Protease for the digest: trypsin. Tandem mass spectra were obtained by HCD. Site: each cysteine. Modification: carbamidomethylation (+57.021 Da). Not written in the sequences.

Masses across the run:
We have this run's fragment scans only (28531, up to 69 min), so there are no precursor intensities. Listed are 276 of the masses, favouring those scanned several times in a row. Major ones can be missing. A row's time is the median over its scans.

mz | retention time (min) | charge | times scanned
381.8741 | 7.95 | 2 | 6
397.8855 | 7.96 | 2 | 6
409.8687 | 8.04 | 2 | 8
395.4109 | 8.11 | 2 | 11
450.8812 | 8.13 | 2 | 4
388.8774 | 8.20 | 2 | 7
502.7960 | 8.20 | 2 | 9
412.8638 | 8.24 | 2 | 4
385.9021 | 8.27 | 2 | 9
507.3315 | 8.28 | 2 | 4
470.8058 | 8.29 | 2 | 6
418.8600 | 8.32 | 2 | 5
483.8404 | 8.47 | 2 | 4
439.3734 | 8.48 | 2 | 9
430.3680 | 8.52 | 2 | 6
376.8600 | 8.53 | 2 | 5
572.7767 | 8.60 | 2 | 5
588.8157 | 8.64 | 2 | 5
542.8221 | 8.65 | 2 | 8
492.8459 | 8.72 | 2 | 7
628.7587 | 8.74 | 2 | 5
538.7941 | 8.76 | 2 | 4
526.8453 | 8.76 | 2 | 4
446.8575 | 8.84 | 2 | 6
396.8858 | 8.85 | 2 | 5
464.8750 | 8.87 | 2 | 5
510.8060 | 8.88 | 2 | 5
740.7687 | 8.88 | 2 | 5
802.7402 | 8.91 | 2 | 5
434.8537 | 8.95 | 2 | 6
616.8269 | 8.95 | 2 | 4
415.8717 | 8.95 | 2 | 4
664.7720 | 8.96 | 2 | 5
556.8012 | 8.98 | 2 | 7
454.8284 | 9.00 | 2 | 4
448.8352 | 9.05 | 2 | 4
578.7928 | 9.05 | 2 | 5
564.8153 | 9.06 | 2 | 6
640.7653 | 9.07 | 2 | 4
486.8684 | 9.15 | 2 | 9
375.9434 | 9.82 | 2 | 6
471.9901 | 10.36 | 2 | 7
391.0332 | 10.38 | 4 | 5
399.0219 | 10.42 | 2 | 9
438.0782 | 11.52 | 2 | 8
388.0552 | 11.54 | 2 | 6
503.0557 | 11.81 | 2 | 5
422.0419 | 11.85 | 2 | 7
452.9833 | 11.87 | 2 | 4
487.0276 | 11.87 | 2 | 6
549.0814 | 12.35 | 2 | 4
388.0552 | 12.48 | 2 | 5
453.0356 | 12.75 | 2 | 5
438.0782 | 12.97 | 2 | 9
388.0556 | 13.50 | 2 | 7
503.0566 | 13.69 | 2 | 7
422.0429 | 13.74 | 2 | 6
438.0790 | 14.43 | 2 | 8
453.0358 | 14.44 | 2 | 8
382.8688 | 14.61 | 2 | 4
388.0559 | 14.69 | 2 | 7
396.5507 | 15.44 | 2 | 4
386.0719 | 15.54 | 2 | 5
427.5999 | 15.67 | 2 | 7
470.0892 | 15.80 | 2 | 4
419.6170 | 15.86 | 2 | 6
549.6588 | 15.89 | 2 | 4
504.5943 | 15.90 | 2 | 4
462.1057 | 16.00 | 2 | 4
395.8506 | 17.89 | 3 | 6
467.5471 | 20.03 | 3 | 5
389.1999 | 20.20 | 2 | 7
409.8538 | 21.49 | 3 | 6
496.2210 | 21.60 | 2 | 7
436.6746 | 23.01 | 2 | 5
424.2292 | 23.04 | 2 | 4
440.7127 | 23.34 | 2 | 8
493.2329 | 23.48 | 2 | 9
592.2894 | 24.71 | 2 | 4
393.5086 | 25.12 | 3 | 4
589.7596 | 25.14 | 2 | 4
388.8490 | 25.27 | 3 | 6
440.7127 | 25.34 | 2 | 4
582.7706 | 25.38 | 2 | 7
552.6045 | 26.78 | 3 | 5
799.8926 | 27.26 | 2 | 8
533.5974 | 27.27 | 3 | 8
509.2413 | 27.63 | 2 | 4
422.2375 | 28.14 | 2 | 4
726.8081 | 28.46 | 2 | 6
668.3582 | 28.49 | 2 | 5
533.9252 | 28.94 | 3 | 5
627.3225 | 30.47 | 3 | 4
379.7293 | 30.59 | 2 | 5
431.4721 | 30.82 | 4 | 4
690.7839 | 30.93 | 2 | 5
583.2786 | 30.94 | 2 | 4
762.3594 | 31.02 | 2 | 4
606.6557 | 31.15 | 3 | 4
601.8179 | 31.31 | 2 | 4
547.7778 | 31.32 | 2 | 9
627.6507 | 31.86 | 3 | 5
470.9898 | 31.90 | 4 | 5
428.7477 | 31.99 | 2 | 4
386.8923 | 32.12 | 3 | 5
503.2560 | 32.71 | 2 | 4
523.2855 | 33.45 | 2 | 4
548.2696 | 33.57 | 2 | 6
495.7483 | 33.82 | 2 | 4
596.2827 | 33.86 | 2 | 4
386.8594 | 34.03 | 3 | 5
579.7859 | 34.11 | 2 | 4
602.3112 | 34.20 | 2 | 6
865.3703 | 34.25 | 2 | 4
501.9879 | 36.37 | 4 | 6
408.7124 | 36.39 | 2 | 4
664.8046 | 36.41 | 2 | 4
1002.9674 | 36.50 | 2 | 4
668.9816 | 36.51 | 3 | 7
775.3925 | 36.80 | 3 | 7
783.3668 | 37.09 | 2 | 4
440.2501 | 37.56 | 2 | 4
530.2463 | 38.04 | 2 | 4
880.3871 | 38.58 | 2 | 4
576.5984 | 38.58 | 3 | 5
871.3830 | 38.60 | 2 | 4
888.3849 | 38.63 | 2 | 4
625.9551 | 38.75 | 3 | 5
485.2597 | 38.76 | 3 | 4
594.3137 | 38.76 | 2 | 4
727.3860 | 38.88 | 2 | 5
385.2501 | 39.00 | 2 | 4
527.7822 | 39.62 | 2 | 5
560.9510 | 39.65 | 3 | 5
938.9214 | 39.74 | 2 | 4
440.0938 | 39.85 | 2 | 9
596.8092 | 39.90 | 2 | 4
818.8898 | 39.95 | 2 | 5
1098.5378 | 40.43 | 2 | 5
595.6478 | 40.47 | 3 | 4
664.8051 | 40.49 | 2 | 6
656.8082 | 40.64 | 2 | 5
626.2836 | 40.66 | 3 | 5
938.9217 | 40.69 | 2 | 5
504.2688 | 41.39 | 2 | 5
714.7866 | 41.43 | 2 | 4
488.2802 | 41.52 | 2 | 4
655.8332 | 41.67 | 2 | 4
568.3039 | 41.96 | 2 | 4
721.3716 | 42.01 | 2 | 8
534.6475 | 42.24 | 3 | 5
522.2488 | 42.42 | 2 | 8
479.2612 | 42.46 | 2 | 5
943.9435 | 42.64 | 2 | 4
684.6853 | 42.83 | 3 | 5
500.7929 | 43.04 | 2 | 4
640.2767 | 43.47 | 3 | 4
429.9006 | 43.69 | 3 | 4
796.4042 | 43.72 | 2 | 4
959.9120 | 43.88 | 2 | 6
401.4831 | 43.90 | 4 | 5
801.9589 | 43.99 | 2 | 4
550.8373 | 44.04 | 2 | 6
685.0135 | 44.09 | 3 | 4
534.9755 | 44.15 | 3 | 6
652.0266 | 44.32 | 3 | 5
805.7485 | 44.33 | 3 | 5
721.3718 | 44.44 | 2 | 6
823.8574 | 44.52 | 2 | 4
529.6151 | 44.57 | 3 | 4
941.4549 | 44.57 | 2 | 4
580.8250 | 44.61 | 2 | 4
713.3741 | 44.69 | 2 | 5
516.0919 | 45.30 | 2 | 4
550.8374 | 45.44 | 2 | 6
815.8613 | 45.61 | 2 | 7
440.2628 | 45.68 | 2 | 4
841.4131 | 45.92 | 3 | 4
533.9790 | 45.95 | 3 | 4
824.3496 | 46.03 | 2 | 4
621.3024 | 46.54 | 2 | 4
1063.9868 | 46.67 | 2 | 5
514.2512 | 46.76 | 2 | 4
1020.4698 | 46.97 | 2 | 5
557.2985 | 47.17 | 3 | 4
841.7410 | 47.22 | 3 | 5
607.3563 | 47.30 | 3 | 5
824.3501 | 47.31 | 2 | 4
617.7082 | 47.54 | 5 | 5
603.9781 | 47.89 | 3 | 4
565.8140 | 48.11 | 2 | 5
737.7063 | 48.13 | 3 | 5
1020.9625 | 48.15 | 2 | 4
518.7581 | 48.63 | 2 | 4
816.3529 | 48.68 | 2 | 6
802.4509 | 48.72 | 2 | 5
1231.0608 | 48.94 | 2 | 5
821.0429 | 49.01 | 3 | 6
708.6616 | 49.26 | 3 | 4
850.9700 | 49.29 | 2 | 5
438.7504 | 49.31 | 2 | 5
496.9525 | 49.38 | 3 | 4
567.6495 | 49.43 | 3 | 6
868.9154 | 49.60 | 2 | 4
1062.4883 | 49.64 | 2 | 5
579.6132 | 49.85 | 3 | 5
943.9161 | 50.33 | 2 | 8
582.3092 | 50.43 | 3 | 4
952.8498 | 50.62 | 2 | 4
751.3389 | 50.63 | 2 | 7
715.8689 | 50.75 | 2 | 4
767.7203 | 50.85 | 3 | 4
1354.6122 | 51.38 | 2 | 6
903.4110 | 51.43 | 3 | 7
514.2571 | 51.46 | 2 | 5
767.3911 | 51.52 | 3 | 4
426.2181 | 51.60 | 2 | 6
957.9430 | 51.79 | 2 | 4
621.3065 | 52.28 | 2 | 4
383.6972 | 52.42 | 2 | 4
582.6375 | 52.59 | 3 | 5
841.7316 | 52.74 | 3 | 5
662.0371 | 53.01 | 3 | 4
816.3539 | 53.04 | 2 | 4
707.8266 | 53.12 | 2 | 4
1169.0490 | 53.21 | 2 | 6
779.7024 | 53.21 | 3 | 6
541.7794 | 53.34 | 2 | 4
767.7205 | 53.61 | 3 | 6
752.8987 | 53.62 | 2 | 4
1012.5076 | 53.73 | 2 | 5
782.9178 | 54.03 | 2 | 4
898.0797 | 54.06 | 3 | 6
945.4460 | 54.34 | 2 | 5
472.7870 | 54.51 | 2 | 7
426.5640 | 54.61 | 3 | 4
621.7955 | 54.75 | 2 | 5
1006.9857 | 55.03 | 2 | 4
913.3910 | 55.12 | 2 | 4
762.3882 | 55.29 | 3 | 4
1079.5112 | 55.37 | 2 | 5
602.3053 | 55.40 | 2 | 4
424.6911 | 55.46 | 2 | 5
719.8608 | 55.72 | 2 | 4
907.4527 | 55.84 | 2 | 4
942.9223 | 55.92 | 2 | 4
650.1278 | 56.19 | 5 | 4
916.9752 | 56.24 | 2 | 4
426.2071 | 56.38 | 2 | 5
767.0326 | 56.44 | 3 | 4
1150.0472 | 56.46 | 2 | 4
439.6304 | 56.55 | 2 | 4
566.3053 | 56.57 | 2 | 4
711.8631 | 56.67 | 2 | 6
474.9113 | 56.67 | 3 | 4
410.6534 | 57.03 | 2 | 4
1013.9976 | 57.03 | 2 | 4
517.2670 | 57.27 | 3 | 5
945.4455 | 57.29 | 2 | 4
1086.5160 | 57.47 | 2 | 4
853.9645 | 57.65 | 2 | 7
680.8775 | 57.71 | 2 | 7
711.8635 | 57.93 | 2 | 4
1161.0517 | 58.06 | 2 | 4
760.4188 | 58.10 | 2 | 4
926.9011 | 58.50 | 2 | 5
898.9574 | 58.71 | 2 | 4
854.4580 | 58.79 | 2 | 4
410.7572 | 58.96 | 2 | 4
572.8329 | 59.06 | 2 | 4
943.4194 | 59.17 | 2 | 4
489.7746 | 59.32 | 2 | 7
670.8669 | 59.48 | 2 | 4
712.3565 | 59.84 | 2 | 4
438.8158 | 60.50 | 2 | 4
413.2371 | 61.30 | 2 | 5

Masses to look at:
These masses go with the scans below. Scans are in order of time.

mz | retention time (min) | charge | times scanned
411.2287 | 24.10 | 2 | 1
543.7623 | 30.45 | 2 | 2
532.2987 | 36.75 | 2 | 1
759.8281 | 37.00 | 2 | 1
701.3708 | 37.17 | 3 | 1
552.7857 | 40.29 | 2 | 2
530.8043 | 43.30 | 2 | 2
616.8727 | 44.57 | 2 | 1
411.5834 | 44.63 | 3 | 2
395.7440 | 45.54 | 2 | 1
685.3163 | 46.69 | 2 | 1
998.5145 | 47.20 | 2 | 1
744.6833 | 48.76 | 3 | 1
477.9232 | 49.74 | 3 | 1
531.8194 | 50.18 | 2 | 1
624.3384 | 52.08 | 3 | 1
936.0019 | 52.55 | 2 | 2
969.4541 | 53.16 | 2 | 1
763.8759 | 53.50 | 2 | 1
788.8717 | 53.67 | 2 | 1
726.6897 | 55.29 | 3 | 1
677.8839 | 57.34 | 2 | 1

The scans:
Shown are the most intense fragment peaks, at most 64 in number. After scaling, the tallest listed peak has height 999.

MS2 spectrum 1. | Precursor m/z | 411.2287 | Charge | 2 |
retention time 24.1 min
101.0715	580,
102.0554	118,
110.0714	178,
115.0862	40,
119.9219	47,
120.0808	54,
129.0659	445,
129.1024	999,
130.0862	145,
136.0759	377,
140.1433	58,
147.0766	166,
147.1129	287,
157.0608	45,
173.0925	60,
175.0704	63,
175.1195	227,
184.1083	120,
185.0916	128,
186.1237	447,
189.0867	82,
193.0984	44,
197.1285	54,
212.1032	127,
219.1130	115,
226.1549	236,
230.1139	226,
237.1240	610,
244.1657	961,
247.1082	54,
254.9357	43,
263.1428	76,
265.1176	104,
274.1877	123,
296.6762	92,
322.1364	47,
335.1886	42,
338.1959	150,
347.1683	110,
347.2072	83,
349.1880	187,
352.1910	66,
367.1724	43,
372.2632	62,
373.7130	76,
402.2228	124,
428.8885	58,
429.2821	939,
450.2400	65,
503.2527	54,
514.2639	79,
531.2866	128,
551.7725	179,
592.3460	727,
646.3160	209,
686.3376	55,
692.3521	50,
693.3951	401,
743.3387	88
First choice: GATYGKPK 0.99
Explained peaks: 101.0715: a2+, 129.0659: b2+, 129.1024: y1-H2O+, 130.0862: y1-NH3+, 136.0759: Y immonium, 147.1129: y1+, 173.0925: int AT, 186.1237: int GK, 212.1032: b3-H2O+, 226.1549: y2-H2O+, 230.1139: b3+, 237.1240: int TY-CO, 244.1657: y2+, 247.1082: int TY-H2O, 265.1176: int TY, 296.6762: y5++, 338.1959: y6-H2O++, 349.1880: int YGK, 372.2632: y3+, 373.7130: y7-H2O++, 402.2228: prec-H2O++, 429.2821: y4+, 592.3460: y5+, 693.3951: y6+

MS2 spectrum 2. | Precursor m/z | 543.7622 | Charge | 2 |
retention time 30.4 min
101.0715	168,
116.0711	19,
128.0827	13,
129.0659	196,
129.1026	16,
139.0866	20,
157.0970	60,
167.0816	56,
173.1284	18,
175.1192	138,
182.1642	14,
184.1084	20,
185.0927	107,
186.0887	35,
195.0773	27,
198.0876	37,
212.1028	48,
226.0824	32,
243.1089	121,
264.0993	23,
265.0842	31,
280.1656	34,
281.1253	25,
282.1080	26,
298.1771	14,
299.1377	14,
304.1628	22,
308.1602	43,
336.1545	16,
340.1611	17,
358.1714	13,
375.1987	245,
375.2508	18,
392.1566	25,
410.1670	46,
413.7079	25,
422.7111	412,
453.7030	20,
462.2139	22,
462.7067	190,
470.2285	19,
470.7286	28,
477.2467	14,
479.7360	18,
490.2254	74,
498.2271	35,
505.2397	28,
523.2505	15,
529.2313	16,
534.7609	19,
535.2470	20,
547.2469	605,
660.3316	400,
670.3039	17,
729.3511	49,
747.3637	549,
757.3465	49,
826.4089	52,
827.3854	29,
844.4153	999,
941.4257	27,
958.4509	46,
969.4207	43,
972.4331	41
First choice: GANPSLGDAER 0.99
Explained peaks: 101.0715: a2+, 129.0659: b2+, 157.0970: int PS-CO, 167.0816: int PS-H2O, 175.1192: y1+, 184.1084: int NP-CO, 185.0927: int PS, 186.0887: int AN, 212.1028: int NP, 226.0824: b3-NH3+, 243.1089: b3+, 280.1656: int PSL-H2O, 281.1253: int NPS-H2O, 298.1771: int PSL, 299.1377: int NPS, 304.1628: y2+, 340.1611: b4+, 358.1714: y3-NH3+, 375.1987: y3+, 410.1670: b5-NH3+, 413.7079: y8-H2O++, 422.7111: y8++, 470.2285: int PSLGD, 470.7286: y9-H2O++, 479.7360: y9++, 490.2254: y4+, 523.2505: b6-NH3+, 529.2313: y5-H2O+, 534.7609: prec-H2O++, 535.2470: prec-NH3++, 547.2469: y5+, 660.3316: y6+, 729.3511: y7-H2O+, 747.3637: y7+, 826.4089: y8-H2O+, 827.3854: y8-NH3+, 844.4153: y8+, 941.4257: y9-NH3+, 958.4509: y9+

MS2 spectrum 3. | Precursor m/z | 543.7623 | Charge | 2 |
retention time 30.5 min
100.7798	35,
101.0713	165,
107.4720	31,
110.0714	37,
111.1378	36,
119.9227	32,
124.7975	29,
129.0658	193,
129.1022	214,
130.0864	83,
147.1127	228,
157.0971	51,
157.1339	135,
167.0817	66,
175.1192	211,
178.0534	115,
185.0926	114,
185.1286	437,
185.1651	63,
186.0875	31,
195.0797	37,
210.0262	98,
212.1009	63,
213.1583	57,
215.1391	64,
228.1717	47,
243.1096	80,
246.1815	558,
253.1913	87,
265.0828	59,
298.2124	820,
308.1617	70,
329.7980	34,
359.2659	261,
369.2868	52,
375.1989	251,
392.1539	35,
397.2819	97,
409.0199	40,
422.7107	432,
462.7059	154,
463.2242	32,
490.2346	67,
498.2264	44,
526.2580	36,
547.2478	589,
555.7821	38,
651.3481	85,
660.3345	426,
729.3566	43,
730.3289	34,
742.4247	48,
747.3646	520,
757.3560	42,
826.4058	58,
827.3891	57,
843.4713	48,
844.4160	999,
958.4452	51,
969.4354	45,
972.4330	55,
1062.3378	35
The same precursor as scan 2 and at about the same time. Recurring here: scan 2's b3+, y1+, y3+, y5+, y6+, y7+, y8+ and y8++.
First choice: GANPSLGDAER 0.99
Explained peaks: 101.0713: a2+, 129.0658: b2+, 157.0971: int PS-CO, 167.0817: int PS-H2O, 175.1192: y1+, 185.0926: int PS, 186.0875: int AN, 243.1096: b3+, 375.1989: y3+, 422.7107: y8++, 547.2478: y5+, 660.3345: y6+, 729.3566: y7-H2O+, 747.3646: y7+, 826.4058: y8-H2O+, 827.3891: y8-NH3+, 844.4160: y8+

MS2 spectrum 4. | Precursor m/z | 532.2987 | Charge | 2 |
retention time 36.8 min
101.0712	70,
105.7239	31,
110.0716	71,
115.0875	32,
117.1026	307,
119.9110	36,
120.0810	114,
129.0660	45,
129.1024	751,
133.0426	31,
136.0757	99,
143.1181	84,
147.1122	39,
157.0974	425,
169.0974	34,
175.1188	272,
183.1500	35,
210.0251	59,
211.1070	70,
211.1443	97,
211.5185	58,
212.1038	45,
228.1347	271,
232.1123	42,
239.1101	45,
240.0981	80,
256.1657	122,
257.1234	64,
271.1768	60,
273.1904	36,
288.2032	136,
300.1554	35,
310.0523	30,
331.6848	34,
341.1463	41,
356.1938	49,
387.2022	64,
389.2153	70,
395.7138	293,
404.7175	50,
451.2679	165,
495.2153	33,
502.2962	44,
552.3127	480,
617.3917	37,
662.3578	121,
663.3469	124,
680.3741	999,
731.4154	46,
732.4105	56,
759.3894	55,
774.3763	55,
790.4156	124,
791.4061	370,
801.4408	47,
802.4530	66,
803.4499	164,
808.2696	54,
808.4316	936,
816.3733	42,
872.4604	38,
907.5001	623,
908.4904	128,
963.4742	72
First choice: GVVQQTYLR 0.99
Explained peaks: 101.0712: Q immonium, 129.1024: a2+, 136.0757: Y immonium, 157.0974: b2+, 175.1188: y1+, 228.1347: int VQ, 256.1657: b3+, 257.1234: int QQ, 271.1768: y2-NH3+, 288.2032: y2+, 331.6848: y5-H2O++, 356.1938: int VQQ, 395.7138: y6-H2O++, 404.7175: y6++, 451.2679: y3+, 552.3127: y4+, 662.3578: y5-H2O+, 663.3469: y5-NH3+, 680.3741: y5+, 790.4156: y6-H2O+, 791.4061: y6-NH3+, 808.4316: y6+, 907.5001: y7+

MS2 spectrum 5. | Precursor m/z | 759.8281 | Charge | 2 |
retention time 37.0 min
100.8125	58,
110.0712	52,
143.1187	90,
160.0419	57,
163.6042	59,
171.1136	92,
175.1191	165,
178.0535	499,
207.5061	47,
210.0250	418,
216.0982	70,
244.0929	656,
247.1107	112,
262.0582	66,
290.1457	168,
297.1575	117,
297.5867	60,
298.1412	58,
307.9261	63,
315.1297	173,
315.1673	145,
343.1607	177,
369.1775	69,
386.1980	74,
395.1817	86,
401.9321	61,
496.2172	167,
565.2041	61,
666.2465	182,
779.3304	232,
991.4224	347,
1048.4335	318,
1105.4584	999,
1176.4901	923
First choice: GDAVAGGPDLTCDDR 0.99
Explained peaks: 143.1187: int AV-CO, 171.1136: int AV, 175.1191: y1+, 216.0982: a3+, 244.0929: b3+, 290.1457: y2+, 315.1673: a4+, 343.1607: b4+, 496.2172: y8++, 565.2041: y4+, 666.2465: y5+, 779.3304: y6+, 991.4224: y8+, 1048.4335: y9+, 1105.4584: y10+, 1176.4901: y11+

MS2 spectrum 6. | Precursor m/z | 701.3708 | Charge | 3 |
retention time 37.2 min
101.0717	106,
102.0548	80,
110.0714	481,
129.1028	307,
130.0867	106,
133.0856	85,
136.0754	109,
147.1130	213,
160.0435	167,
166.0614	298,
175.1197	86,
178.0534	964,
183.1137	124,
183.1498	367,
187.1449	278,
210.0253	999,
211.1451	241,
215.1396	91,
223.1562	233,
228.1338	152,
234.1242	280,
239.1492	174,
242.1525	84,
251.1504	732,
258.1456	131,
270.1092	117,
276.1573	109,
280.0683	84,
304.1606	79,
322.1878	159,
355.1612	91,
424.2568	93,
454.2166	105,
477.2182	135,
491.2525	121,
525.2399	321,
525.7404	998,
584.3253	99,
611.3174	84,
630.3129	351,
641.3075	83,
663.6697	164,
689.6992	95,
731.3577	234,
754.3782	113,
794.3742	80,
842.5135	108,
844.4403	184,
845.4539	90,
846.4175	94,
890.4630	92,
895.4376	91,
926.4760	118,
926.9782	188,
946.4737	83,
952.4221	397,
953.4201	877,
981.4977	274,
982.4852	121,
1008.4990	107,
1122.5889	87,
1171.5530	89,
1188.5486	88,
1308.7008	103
First choice: LHATNQETILHLTPEQEK 0.99
Explained peaks: 101.0717: Q immonium, 102.0548: E immonium, 110.0714: H immonium, 129.1028: y1-H2O+, 130.0867: y1-NH3+, 147.1130: y1+, 223.1562: a2+, 251.1504: b2+, 258.1456: y2-H2O+, 276.1573: y2+, 322.1878: b3+, 355.1612: int PEQ, 491.2525: y8++, 630.3129: y5+, 663.6697: y17+++, 731.3577: y6+, 794.3742: b7+, 844.4403: y7+, 895.4376: b8+, 926.4760: y16++, 926.9782: y16++ iso1, 981.4977: y8+, 1008.4990: b9+, 1308.7008: y11+

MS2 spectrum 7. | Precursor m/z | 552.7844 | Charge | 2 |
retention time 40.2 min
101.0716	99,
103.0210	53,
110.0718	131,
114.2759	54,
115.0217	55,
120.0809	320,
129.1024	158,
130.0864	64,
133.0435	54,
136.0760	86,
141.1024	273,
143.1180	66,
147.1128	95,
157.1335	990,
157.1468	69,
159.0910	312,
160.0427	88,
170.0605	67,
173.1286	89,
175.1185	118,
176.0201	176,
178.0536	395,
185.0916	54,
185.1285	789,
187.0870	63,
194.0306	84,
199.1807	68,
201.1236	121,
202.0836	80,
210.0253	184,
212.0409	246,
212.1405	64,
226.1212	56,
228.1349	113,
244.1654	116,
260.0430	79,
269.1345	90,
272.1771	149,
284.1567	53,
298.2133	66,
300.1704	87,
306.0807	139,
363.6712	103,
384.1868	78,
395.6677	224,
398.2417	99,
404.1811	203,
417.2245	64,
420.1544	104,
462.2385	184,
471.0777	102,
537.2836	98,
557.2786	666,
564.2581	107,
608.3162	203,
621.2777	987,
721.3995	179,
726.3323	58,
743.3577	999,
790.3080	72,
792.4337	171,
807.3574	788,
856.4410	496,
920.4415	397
First choice: AIIWGM[Oxidation]QNR 0.99
Explained peaks: 101.0716: Q immonium, 157.1335: a2+, 159.0910: W immonium, 175.1185: y1+, 185.1285: b2+, 298.2133: b3+, 395.6677: y6-NH3++, 404.1811: y6++, 417.2245: y3+, 557.2786: y5-CH4SO+, 564.2581: y4+, 621.2777: y5+, 743.3577: y6-CH4SO+, 807.3574: y6+, 856.4410: y7-CH4SO+, 920.4415: y7+
Likely also present: SPQAIAGAFSR (2+), giving 185.0916: b2+, 384.1868: b4+, 608.3162: y6+, 721.3995: y7+, 792.4337: y8+

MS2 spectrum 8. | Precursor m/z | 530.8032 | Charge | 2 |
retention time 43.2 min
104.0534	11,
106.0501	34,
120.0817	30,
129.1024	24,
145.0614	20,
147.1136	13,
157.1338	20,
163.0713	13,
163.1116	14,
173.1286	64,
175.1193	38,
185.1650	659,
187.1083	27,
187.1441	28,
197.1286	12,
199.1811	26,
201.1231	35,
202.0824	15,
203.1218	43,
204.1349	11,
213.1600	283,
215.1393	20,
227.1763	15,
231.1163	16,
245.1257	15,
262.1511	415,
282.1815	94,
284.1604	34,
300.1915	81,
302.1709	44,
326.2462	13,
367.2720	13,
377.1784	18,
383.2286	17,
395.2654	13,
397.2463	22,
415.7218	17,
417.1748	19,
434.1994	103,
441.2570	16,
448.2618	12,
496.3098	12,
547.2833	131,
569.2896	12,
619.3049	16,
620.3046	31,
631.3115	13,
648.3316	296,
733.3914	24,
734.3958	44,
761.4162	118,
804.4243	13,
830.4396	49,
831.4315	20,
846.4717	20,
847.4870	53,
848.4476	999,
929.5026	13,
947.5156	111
First choice: IVSLTIGDSR 0.99
Explained peaks: 173.1286: int SL-CO, 175.1193: y1+, 185.1650: a2+, 187.1083: int VS, 187.1441: int LT-CO, 197.1286: int LT-H2O, 201.1231: int SL, 213.1600: b2+, 215.1393: int LT, 245.1257: y2-NH3+, 262.1511: y2+, 282.1815: b3-H2O+, 284.1604: int SLT-H2O, 300.1915: b3+, 302.1709: int SLT, 377.1784: y3+, 395.2654: b4-H2O+, 415.7218: y8-H2O++, 417.1748: y4-NH3+, 434.1994: y4+, 496.3098: b5-H2O+, 547.2833: y5+, 648.3316: y6+, 761.4162: y7+, 830.4396: y8-H2O+, 848.4476: y8+, 929.5026: y9-H2O+, 947.5156: y9+

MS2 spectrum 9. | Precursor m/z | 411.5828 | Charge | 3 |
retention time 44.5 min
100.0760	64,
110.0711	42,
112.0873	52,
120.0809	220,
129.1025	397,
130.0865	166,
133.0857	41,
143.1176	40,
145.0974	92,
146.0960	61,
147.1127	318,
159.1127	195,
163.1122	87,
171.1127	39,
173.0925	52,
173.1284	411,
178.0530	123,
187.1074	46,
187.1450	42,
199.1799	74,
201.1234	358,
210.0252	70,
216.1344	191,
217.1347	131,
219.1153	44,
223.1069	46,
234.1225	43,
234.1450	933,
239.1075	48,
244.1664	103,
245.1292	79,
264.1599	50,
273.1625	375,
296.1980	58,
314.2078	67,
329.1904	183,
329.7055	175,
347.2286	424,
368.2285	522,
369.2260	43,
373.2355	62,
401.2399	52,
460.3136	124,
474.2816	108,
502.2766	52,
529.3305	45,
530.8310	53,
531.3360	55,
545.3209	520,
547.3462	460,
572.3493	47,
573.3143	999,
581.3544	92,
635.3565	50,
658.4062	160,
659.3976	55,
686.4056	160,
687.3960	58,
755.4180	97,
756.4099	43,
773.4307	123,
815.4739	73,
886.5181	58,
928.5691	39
First choice: ATRPFLSLISK 0.99
Explained peaks: 112.0873: R-NH3 immonium, 120.0809: F immonium, 129.1025: y1-H2O+, 130.0865: y1-NH3+, 145.0974: a2+, 147.1127: y1+, 173.0925: b2+, 173.1284: int LS-CO, 201.1234: int LS, 216.1344: y2-H2O+, 217.1347: int PF-CO, 234.1450: y2+, 245.1292: int PF, 296.1980: int LSL-H2O, 314.2078: int LSL, 329.1904: b3+, 347.2286: y3+, 401.2399: int SLIS, 460.3136: y4+, 502.2766: int TRPF, 529.3305: y5-H2O+, 530.8310: y9++, 531.3360: y9++ iso1, 545.3209: a5+, 547.3462: y5+, 572.3493: y10-H2O++, 573.3143: b5+, 581.3544: y10++, 658.4062: a6+, 686.4056: b6+, 755.4180: b7-H2O+, 756.4099: b7-NH3+, 773.4307: b7+, 886.5181: b8+

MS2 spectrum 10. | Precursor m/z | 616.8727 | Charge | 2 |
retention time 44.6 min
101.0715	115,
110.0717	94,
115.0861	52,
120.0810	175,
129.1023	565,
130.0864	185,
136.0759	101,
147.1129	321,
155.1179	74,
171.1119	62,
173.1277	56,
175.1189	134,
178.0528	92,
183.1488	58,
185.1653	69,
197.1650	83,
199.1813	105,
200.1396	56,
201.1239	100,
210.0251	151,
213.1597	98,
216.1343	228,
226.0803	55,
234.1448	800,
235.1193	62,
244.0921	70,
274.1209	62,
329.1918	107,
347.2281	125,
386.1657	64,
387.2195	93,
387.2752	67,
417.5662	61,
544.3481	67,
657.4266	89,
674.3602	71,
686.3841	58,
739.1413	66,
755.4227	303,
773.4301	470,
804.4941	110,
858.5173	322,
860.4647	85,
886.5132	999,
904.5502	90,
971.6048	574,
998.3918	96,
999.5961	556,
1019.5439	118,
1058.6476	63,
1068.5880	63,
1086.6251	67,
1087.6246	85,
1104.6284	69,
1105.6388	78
The same neutral mass as scan 9, in a different charge state and at about the same time. The peaks in common include scan 9's b3+, b7+, b8+, y1+, y2+ and y3+.
First choice: ATRPFLSLISK 0.99
Explained peaks: 120.0810: F immonium, 129.1023: y1-H2O+, 130.0864: y1-NH3+, 147.1129: y1+, 173.1277: int LS-CO, 201.1239: int LS, 216.1343: y2-H2O+, 234.1448: y2+, 329.1918: b3+, 347.2281: y3+, 387.2195: b7++, 755.4227: b7-H2O+, 773.4301: b7+, 858.5173: a8+, 886.5132: b8+, 904.5502: y8+, 971.6048: a9+, 999.5961: b9+, 1086.6251: b10+, 1087.6246: b10+ iso1

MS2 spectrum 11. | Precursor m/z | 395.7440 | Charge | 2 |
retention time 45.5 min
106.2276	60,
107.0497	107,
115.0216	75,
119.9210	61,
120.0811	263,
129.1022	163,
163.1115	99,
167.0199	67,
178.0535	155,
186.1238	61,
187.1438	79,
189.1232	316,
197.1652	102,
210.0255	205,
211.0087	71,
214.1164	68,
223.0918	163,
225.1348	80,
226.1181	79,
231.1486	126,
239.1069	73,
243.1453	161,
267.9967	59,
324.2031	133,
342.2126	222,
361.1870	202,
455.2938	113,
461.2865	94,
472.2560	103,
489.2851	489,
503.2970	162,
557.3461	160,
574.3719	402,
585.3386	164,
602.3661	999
First choice: KNVFIIG 0.95
Explained peaks: 120.0811: F immonium, 189.1232: y2+, 225.1348: b2-H2O+, 226.1181: b2-NH3+, 243.1453: b2+, 324.2031: b3-H2O+, 342.2126: b3+, 361.1870: int NVF, 461.2865: a4+, 472.2560: b4-NH3+, 489.2851: b4+, 574.3719: a5+, 585.3386: b5-NH3+, 602.3661: b5+

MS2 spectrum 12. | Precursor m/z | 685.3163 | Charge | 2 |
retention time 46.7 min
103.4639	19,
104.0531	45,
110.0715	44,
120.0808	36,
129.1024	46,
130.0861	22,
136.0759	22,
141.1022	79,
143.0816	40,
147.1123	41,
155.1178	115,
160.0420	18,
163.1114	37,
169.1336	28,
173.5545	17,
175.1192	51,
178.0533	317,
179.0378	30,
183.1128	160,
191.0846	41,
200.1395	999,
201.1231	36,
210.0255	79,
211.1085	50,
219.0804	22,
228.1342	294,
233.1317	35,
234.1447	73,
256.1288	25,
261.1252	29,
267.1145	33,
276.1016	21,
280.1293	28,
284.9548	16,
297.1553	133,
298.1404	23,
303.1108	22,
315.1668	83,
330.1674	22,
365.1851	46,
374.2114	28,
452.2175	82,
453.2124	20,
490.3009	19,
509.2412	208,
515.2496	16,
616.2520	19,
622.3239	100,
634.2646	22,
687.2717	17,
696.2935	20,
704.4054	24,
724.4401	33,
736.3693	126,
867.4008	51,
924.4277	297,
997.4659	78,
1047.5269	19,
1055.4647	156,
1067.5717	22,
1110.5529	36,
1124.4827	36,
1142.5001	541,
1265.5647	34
First choice: NISMGMNLGSMSK 0.99
Explained peaks: 104.0531: M immonium, 129.1024: y1-H2O+, 130.0861: y1-NH3+, 147.1123: y1+, 183.1128: int IS-H2O, 191.0846: int SM-CO, 200.1395: a2+, 201.1231: int IS, 211.1085: b2-NH3+, 219.0804: int SM, 228.1342: b2+, 234.1447: y2+, 276.1016: int SMG, 297.1553: b3-H2O+, 298.1404: b3-NH3+, 303.1108: int GMN, 315.1668: b3+, 365.1851: y3+, 452.2175: y4+, 509.2412: y5+, 616.2520: b6-H2O+, 622.3239: y6+, 634.2646: b6+, 736.3693: y7+, 867.4008: y8+, 924.4277: y9+, 1055.4647: y10+, 1124.4827: y11-H2O+, 1142.5001: y11+

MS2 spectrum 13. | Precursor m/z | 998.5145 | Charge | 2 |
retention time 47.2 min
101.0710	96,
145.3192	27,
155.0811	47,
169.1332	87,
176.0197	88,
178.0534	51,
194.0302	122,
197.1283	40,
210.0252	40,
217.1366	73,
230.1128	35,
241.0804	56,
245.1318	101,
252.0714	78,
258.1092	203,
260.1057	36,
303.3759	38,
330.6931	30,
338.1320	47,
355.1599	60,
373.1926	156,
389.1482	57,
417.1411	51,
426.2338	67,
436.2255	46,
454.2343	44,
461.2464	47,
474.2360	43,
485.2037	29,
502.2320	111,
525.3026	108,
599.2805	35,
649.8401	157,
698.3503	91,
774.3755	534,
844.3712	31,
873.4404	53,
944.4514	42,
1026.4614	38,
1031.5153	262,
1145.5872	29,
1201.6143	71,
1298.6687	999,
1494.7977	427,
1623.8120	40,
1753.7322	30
First choice: LMQEPVPGISAVPSETNAR 0.99
Explained peaks: 101.0710: Q immonium, 155.0811: int PG, 169.1332: int PV-CO, 197.1283: int PV, 217.1366: a2+, 230.1128: int QE-CO, 245.1318: b2+, 258.1092: int QE, 260.1057: int MQ, 355.1599: int QEP, 373.1926: b3+, 389.1482: int MQE, 426.2338: int PGISA, 461.2464: y4+, 474.2360: a4+, 485.2037: b4-NH3+, 502.2320: b4+, 525.3026: int PGISAV, 599.2805: b5+, 649.8401: y13++, 698.3503: b6+, 774.3755: y7+, 873.4404: y8+, 1031.5153: y10+, 1201.6143: y12+, 1298.6687: y13+, 1494.7977: y15+, 1623.8120: y16+

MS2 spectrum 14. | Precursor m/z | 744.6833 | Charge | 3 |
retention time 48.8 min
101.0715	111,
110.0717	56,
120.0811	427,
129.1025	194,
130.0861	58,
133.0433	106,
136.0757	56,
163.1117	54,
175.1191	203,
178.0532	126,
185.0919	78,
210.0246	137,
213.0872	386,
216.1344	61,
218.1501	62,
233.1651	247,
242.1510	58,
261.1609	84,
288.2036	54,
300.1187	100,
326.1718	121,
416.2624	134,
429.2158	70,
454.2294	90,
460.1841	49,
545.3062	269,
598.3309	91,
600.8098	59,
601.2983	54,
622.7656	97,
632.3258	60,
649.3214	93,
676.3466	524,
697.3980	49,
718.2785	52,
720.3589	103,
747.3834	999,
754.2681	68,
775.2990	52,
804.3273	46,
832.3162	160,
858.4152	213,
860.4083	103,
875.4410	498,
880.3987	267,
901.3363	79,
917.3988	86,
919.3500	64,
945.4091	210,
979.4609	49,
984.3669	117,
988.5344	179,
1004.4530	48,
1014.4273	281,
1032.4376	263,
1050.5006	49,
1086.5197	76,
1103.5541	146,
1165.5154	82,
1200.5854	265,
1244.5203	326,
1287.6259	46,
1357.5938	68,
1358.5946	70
First choice: IFCCHGGLSPDLQAMEQIR 0.99
Explained peaks: 101.0715: Q immonium, 110.0717: H immonium, 120.0811: F immonium, 133.0433: C(cam) immonium, 175.1191: y1+, 185.0919: int SP, 213.0872: int PD, 233.1651: a2+, 242.1510: int LQ, 261.1609: b2+, 288.2036: y2+, 300.1187: int SPD, 326.1718: int PDL, 416.2624: y3+, 429.2158: y7-H2O++, 454.2294: int PDLQ, 460.1841: int QAME, 545.3062: y4+, 600.8098: y10++, 622.7656: b11++, 676.3466: y5+, 718.2785: b5+, 747.3834: y6+, 775.2990: b6+, 804.3273: a7+, 832.3162: b7+, 858.4152: y7-NH3+, 875.4410: y7+, 945.4091: b8+, 988.5344: y8+, 1004.4530: a9+, 1014.4273: b9-H2O+, 1032.4376: b9+, 1086.5197: y9-NH3+, 1103.5541: y9+, 1244.5203: b11+, 1287.6259: y11+, 1357.5938: b12+, 1358.5946: b12+ iso1

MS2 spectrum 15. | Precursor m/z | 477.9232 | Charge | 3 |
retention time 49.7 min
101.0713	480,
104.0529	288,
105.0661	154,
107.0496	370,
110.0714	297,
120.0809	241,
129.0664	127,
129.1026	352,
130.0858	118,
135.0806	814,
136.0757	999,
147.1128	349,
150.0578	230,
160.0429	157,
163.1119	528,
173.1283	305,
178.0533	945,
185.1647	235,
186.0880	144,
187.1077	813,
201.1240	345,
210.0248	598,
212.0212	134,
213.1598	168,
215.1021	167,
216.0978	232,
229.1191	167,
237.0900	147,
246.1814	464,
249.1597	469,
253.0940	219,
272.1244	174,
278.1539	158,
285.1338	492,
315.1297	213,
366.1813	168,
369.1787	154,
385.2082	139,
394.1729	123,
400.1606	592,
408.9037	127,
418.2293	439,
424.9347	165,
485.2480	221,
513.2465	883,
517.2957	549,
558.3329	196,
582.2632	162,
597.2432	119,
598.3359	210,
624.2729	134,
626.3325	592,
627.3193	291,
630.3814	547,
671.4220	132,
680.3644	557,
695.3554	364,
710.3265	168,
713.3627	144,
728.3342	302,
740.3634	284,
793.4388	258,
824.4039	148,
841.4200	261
First choice: ANEVASMVLVGDVK 0.99
Explained peaks: 104.0529: M immonium, 129.1026: y1-H2O+, 130.0858: y1-NH3+, 147.1128: y1+, 186.0880: b2+, 246.1814: y2+, 315.1297: b3+, 418.2293: y4+, 517.2957: y5+, 630.3814: y6+

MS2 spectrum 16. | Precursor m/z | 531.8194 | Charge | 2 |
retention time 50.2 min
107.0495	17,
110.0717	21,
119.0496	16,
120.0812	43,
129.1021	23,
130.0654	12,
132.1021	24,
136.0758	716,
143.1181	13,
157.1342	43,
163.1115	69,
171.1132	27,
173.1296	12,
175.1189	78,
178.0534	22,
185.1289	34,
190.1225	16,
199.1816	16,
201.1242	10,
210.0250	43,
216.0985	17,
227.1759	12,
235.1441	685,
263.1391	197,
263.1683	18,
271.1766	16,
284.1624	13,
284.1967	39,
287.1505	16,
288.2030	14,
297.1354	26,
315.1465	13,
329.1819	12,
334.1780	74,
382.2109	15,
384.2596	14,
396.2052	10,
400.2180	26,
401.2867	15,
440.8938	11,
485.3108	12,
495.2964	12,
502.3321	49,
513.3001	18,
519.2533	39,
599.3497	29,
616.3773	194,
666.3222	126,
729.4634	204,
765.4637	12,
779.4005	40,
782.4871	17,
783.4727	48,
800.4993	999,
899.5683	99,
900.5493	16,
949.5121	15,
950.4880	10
First choice: YVALNTLLR 0.99
Explained peaks: 136.0758: Y immonium, 143.1181: int VA-CO, 157.1342: int AL-CO, 171.1132: int VA, 175.1189: y1+, 185.1289: int AL, 199.1816: int LL-CO, 216.0985: int NT, 227.1759: int LL, 235.1441: a2+, 263.1391: b2+, 271.1766: y2-NH3+, 284.1967: int VAL, 288.2030: y2+, 329.1819: int LNT, 334.1780: b3+, 384.2596: y3-NH3+, 400.2180: int ALNT, 401.2867: y3+, 485.3108: y4-NH3+, 502.3321: y4+, 599.3497: y5-NH3+, 616.3773: y5+, 729.4634: y6+, 782.4871: y7-H2O+, 783.4727: y7-NH3+, 800.4993: y7+, 899.5683: y8+

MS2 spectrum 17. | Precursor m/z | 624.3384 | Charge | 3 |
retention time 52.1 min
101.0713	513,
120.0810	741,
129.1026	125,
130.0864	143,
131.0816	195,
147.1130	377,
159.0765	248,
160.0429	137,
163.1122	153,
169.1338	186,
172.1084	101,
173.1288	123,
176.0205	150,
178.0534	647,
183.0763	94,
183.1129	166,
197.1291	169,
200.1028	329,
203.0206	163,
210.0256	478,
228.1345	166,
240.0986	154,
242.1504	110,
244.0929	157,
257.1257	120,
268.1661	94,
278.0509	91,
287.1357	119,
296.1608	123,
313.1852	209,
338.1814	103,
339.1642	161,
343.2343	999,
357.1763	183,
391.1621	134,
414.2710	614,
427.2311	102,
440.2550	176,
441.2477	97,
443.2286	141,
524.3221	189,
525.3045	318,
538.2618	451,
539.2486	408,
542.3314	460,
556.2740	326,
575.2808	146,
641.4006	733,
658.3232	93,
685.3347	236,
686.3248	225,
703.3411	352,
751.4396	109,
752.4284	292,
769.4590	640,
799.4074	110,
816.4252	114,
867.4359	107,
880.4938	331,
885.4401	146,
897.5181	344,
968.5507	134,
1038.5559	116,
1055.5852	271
First choice: QALQDFLSAQQVQAPVK 0.99
Explained peaks: 101.0713: a1+, 120.0810: F immonium, 129.1026: y1-H2O+, 130.0864: y1-NH3+, 131.0816: int SA-CO, 147.1130: y1+, 159.0765: int SA, 169.1338: int PV-CO, 172.1084: a2+, 183.0763: b2-NH3+, 197.1291: int PV, 200.1028: b2+, 228.1345: int QV, 242.1504: int LQ, 244.0929: int QD, 257.1257: int QQ, 268.1661: int APV, 287.1357: int SAQ, 296.1608: b3-NH3+, 313.1852: b3+, 343.2343: y3+, 357.1763: int LQD, 391.1621: int QDF, 414.2710: y4+, 427.2311: int AQQV, 441.2477: b4+, 525.3045: y5-NH3+, 538.2618: b5-H2O+, 539.2486: b5-NH3+, 542.3314: y5+, 556.2740: b5+, 641.4006: y6+, 685.3347: b6-H2O+, 703.3411: b6+, 752.4284: y7-NH3+, 769.4590: y7+, 799.4074: b7-NH3+, 816.4252: b7+, 880.4938: y8-NH3+, 885.4401: b8-H2O+, 897.5181: y8+, 968.5507: y9+, 1038.5559: y10-NH3+, 1055.5852: y10+

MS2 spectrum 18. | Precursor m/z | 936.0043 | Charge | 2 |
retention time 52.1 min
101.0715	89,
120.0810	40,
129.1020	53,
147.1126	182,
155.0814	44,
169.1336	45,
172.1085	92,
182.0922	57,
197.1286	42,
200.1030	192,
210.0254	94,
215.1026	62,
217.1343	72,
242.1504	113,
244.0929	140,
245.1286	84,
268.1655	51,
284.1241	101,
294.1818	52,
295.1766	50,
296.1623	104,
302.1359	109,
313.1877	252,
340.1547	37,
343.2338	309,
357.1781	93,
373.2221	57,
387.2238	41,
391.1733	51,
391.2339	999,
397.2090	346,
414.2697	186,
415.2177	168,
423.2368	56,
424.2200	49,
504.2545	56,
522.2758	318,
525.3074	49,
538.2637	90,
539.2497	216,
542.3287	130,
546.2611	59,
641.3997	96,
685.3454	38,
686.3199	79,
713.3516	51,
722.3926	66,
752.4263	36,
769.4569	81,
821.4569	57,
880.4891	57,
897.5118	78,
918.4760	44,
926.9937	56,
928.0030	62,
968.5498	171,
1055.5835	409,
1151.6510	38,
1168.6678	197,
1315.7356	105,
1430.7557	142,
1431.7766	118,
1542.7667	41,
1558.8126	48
Same neutral mass as scan 17, in a different charge state and at about the same time. Recurring here: scan 17's y3+, y4+, y5+, y6+, y7+, y8+, y9+ and y10+.
First choice: QALQDFLSAQQVQAPVK 0.99
Explained peaks: 101.0715: a1+, 120.0810: F immonium, 129.1020: y1-H2O+, 147.1126: y1+, 169.1336: int PV-CO, 172.1085: a2+, 182.0922: b2-H2O+, 197.1286: int PV, 200.1030: b2+, 242.1504: int LQ, 244.0929: int QD, 268.1655: int APV, 295.1766: b3-H2O+, 296.1623: b3-NH3+, 313.1877: b3+, 343.2338: y3+, 357.1781: int LQD, 414.2697: y4+, 423.2368: b4-H2O+, 424.2200: b4-NH3+, 525.3074: y5-NH3+, 538.2637: b5-H2O+, 539.2497: b5-NH3+, 542.3287: y5+, 641.3997: y6+, 686.3199: b6-NH3+, 752.4263: y7-NH3+, 769.4569: y7+, 880.4891: y8-NH3+, 897.5118: y8+, 926.9937: prec-H2O++, 968.5498: y9+, 1055.5835: y10+, 1151.6510: y11-NH3+, 1168.6678: y11+, 1315.7356: y12+, 1430.7557: y13+, 1558.8126: y14+

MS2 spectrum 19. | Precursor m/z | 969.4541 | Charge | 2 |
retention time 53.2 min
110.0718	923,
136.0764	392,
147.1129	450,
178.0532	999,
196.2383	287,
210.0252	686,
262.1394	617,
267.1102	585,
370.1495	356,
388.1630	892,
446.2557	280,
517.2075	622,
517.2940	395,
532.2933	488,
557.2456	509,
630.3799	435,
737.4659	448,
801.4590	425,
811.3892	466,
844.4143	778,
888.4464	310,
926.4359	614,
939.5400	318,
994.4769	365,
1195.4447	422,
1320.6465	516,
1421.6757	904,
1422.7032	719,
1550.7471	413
First choice: YSHETFDDAEILAALDK 0.90
Explained peaks: 110.0718: H immonium, 136.0764: Y immonium, 147.1129: y1+, 262.1394: y2+, 267.1102: int HE, 370.1495: b3-H2O+, 388.1630: b3+, 446.2557: y4+, 517.2075: b4+, 517.2940: y5+, 630.3799: y6+, 844.4143: y15++, 1195.4447: b10+, 1320.6465: y12+, 1550.7471: y14+

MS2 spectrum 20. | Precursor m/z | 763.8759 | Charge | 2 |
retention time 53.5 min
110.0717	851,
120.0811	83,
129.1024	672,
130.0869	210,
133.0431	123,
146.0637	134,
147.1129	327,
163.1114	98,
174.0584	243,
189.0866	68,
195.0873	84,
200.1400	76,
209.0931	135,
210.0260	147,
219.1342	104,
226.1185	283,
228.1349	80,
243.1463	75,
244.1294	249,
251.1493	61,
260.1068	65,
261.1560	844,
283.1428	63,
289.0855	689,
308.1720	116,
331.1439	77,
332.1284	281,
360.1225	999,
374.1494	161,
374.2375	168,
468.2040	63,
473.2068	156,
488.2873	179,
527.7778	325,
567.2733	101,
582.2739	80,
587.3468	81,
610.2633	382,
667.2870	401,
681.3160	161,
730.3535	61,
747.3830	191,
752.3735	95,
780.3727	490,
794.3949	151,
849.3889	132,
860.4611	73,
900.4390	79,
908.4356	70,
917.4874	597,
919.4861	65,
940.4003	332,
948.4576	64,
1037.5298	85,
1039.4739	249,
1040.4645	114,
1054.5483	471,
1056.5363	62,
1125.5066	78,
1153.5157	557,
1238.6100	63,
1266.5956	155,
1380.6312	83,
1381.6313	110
First choice: [Acetyl]-MDALHGICVNINK 0.99
Explained peaks: 110.0717: H immonium, 129.1024: y1-H2O+, 130.0869: y1-NH3+, 133.0431: C(cam) immonium, 146.0637: a1+, 147.1129: y1+, 174.0584: b1+, 195.0873: int HG, 200.1400: int NI-CO, 228.1349: int NI, 243.1463: y2-H2O+, 244.1294: y2-NH3+, 251.1493: int LH, 260.1068: int CV, 261.1560: y2+, 289.0855: b2+, 308.1720: int LHG, 331.1439: int GIC, 332.1284: a3+, 360.1225: b3+, 374.1494: int CVN, 374.2375: y3+, 468.2040: int HGIC, 473.2068: b4+, 488.2873: y4+, 527.7778: y9++, 582.2739: a5+, 587.3468: y5+, 610.2633: b5+, 667.2870: b6+, 730.3535: y6-NH3+, 747.3830: y6+, 752.3735: a7+, 780.3727: b7+, 860.4611: y7+, 917.4874: y8+, 940.4003: b8+, 1037.5298: y9-NH3+, 1039.4739: b9+, 1054.5483: y9+, 1153.5157: b10+, 1238.6100: a11+, 1266.5956: b11+, 1380.6312: b12+, 1381.6313: b12+ iso1

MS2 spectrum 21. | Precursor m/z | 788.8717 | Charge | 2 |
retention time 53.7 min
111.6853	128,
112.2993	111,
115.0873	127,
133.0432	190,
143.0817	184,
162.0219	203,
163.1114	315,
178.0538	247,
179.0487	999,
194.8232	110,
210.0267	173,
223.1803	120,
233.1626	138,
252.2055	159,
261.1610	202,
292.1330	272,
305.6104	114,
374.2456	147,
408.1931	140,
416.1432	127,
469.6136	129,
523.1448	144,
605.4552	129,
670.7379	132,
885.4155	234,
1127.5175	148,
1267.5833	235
First choice: AAEFDTLHELGTIC 0.85
Explained peaks: 115.0873: a2+, 133.0432: C(cam) immonium, 143.0817: b2+, 179.0487: y1+, 292.1330: y2+, 885.4155: b8+

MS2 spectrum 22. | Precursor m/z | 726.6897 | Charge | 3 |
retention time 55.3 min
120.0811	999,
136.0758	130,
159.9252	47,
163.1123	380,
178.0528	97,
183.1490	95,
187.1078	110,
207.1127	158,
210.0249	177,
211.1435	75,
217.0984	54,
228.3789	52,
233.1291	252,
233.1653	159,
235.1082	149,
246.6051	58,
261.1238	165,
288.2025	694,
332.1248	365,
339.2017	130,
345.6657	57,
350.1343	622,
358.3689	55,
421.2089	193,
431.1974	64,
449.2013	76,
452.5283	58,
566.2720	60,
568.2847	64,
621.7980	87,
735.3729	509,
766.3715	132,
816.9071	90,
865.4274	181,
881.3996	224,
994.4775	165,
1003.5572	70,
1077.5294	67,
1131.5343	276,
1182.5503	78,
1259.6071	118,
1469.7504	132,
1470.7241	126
First choice: FSDVPYPLQHIDSFEDIR 0.99
Explained peaks: 120.0811: F immonium, 136.0758: Y immonium, 183.1490: int PL-CO, 207.1127: a2+, 211.1435: int PL, 217.0984: b2-H2O+, 233.1291: int PY-CO, 235.1082: b2+, 261.1238: int PY, 288.2025: y2+, 332.1248: b3-H2O+, 339.2017: int PLQ, 350.1343: b3+, 421.2089: a4+, 431.1974: b4-H2O+, 449.2013: b4+, 566.2720: y9++, 621.7980: y10-NH3++, 735.3729: y12++, 766.3715: y6+, 816.9071: y13++, 865.4274: y14++, 881.3996: y7+, 994.4775: y8+, 1131.5343: y9+, 1259.6071: y10+, 1469.7504: y12+

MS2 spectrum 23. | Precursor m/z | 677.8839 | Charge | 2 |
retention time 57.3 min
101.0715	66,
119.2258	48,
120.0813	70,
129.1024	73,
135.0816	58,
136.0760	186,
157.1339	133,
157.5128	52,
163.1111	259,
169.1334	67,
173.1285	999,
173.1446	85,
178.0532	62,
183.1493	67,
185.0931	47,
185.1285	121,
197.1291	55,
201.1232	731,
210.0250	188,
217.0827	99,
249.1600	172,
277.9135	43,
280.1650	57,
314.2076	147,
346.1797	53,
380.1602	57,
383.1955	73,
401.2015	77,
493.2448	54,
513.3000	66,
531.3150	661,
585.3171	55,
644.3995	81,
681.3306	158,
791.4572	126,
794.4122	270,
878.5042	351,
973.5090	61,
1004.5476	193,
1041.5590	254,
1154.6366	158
First choice: TVLYSFLPSISK 0.99
Explained peaks: 120.0813: F immonium, 129.1024: y1-H2O+, 136.0760: Y immonium, 173.1285: a2+, 185.0931: int PS, 201.1232: b2+, 314.2076: b3+, 513.3000: y5-H2O+, 531.3150: y5+, 644.3995: y6+, 791.4572: y7+, 878.5042: y8+, 1041.5590: y9+, 1154.6366: y10+

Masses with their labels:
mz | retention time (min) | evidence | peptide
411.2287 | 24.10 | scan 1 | GATYGKPK
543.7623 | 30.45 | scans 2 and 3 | GANPSLGDAER
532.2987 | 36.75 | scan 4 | GVVQQTYLR
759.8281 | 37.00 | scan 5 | GDAVAGGPDLTCDDR
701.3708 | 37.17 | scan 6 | LHATNQETILHLTPEQEK
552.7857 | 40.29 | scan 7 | AIIWGM[Oxidation]QNR
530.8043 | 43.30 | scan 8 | IVSLTIGDSR
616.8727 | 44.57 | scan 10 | ATRPFLSLISK
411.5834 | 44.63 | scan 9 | ATRPFLSLISK
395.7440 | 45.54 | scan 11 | KNVFIIG
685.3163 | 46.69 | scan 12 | NISMGMNLGSMSK
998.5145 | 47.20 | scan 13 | LMQEPVPGISAVPSETNAR
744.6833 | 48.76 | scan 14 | IFCCHGGLSPDLQAMEQIR
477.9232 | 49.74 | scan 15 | ANEVASMVLVGDVK
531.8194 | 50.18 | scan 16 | YVALNTLLR
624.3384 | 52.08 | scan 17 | QALQDFLSAQQVQAPVK
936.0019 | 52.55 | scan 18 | QALQDFLSAQQVQAPVK
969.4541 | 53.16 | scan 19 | YSHETFDDAEILAALDK
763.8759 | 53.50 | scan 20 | [Acetyl]-MDALHGICVNINK
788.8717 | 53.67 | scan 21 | AAEFDTLHELGTIC
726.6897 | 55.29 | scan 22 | FSDVPYPLQHIDSFEDIR
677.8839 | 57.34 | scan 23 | TVLYSFLPSISK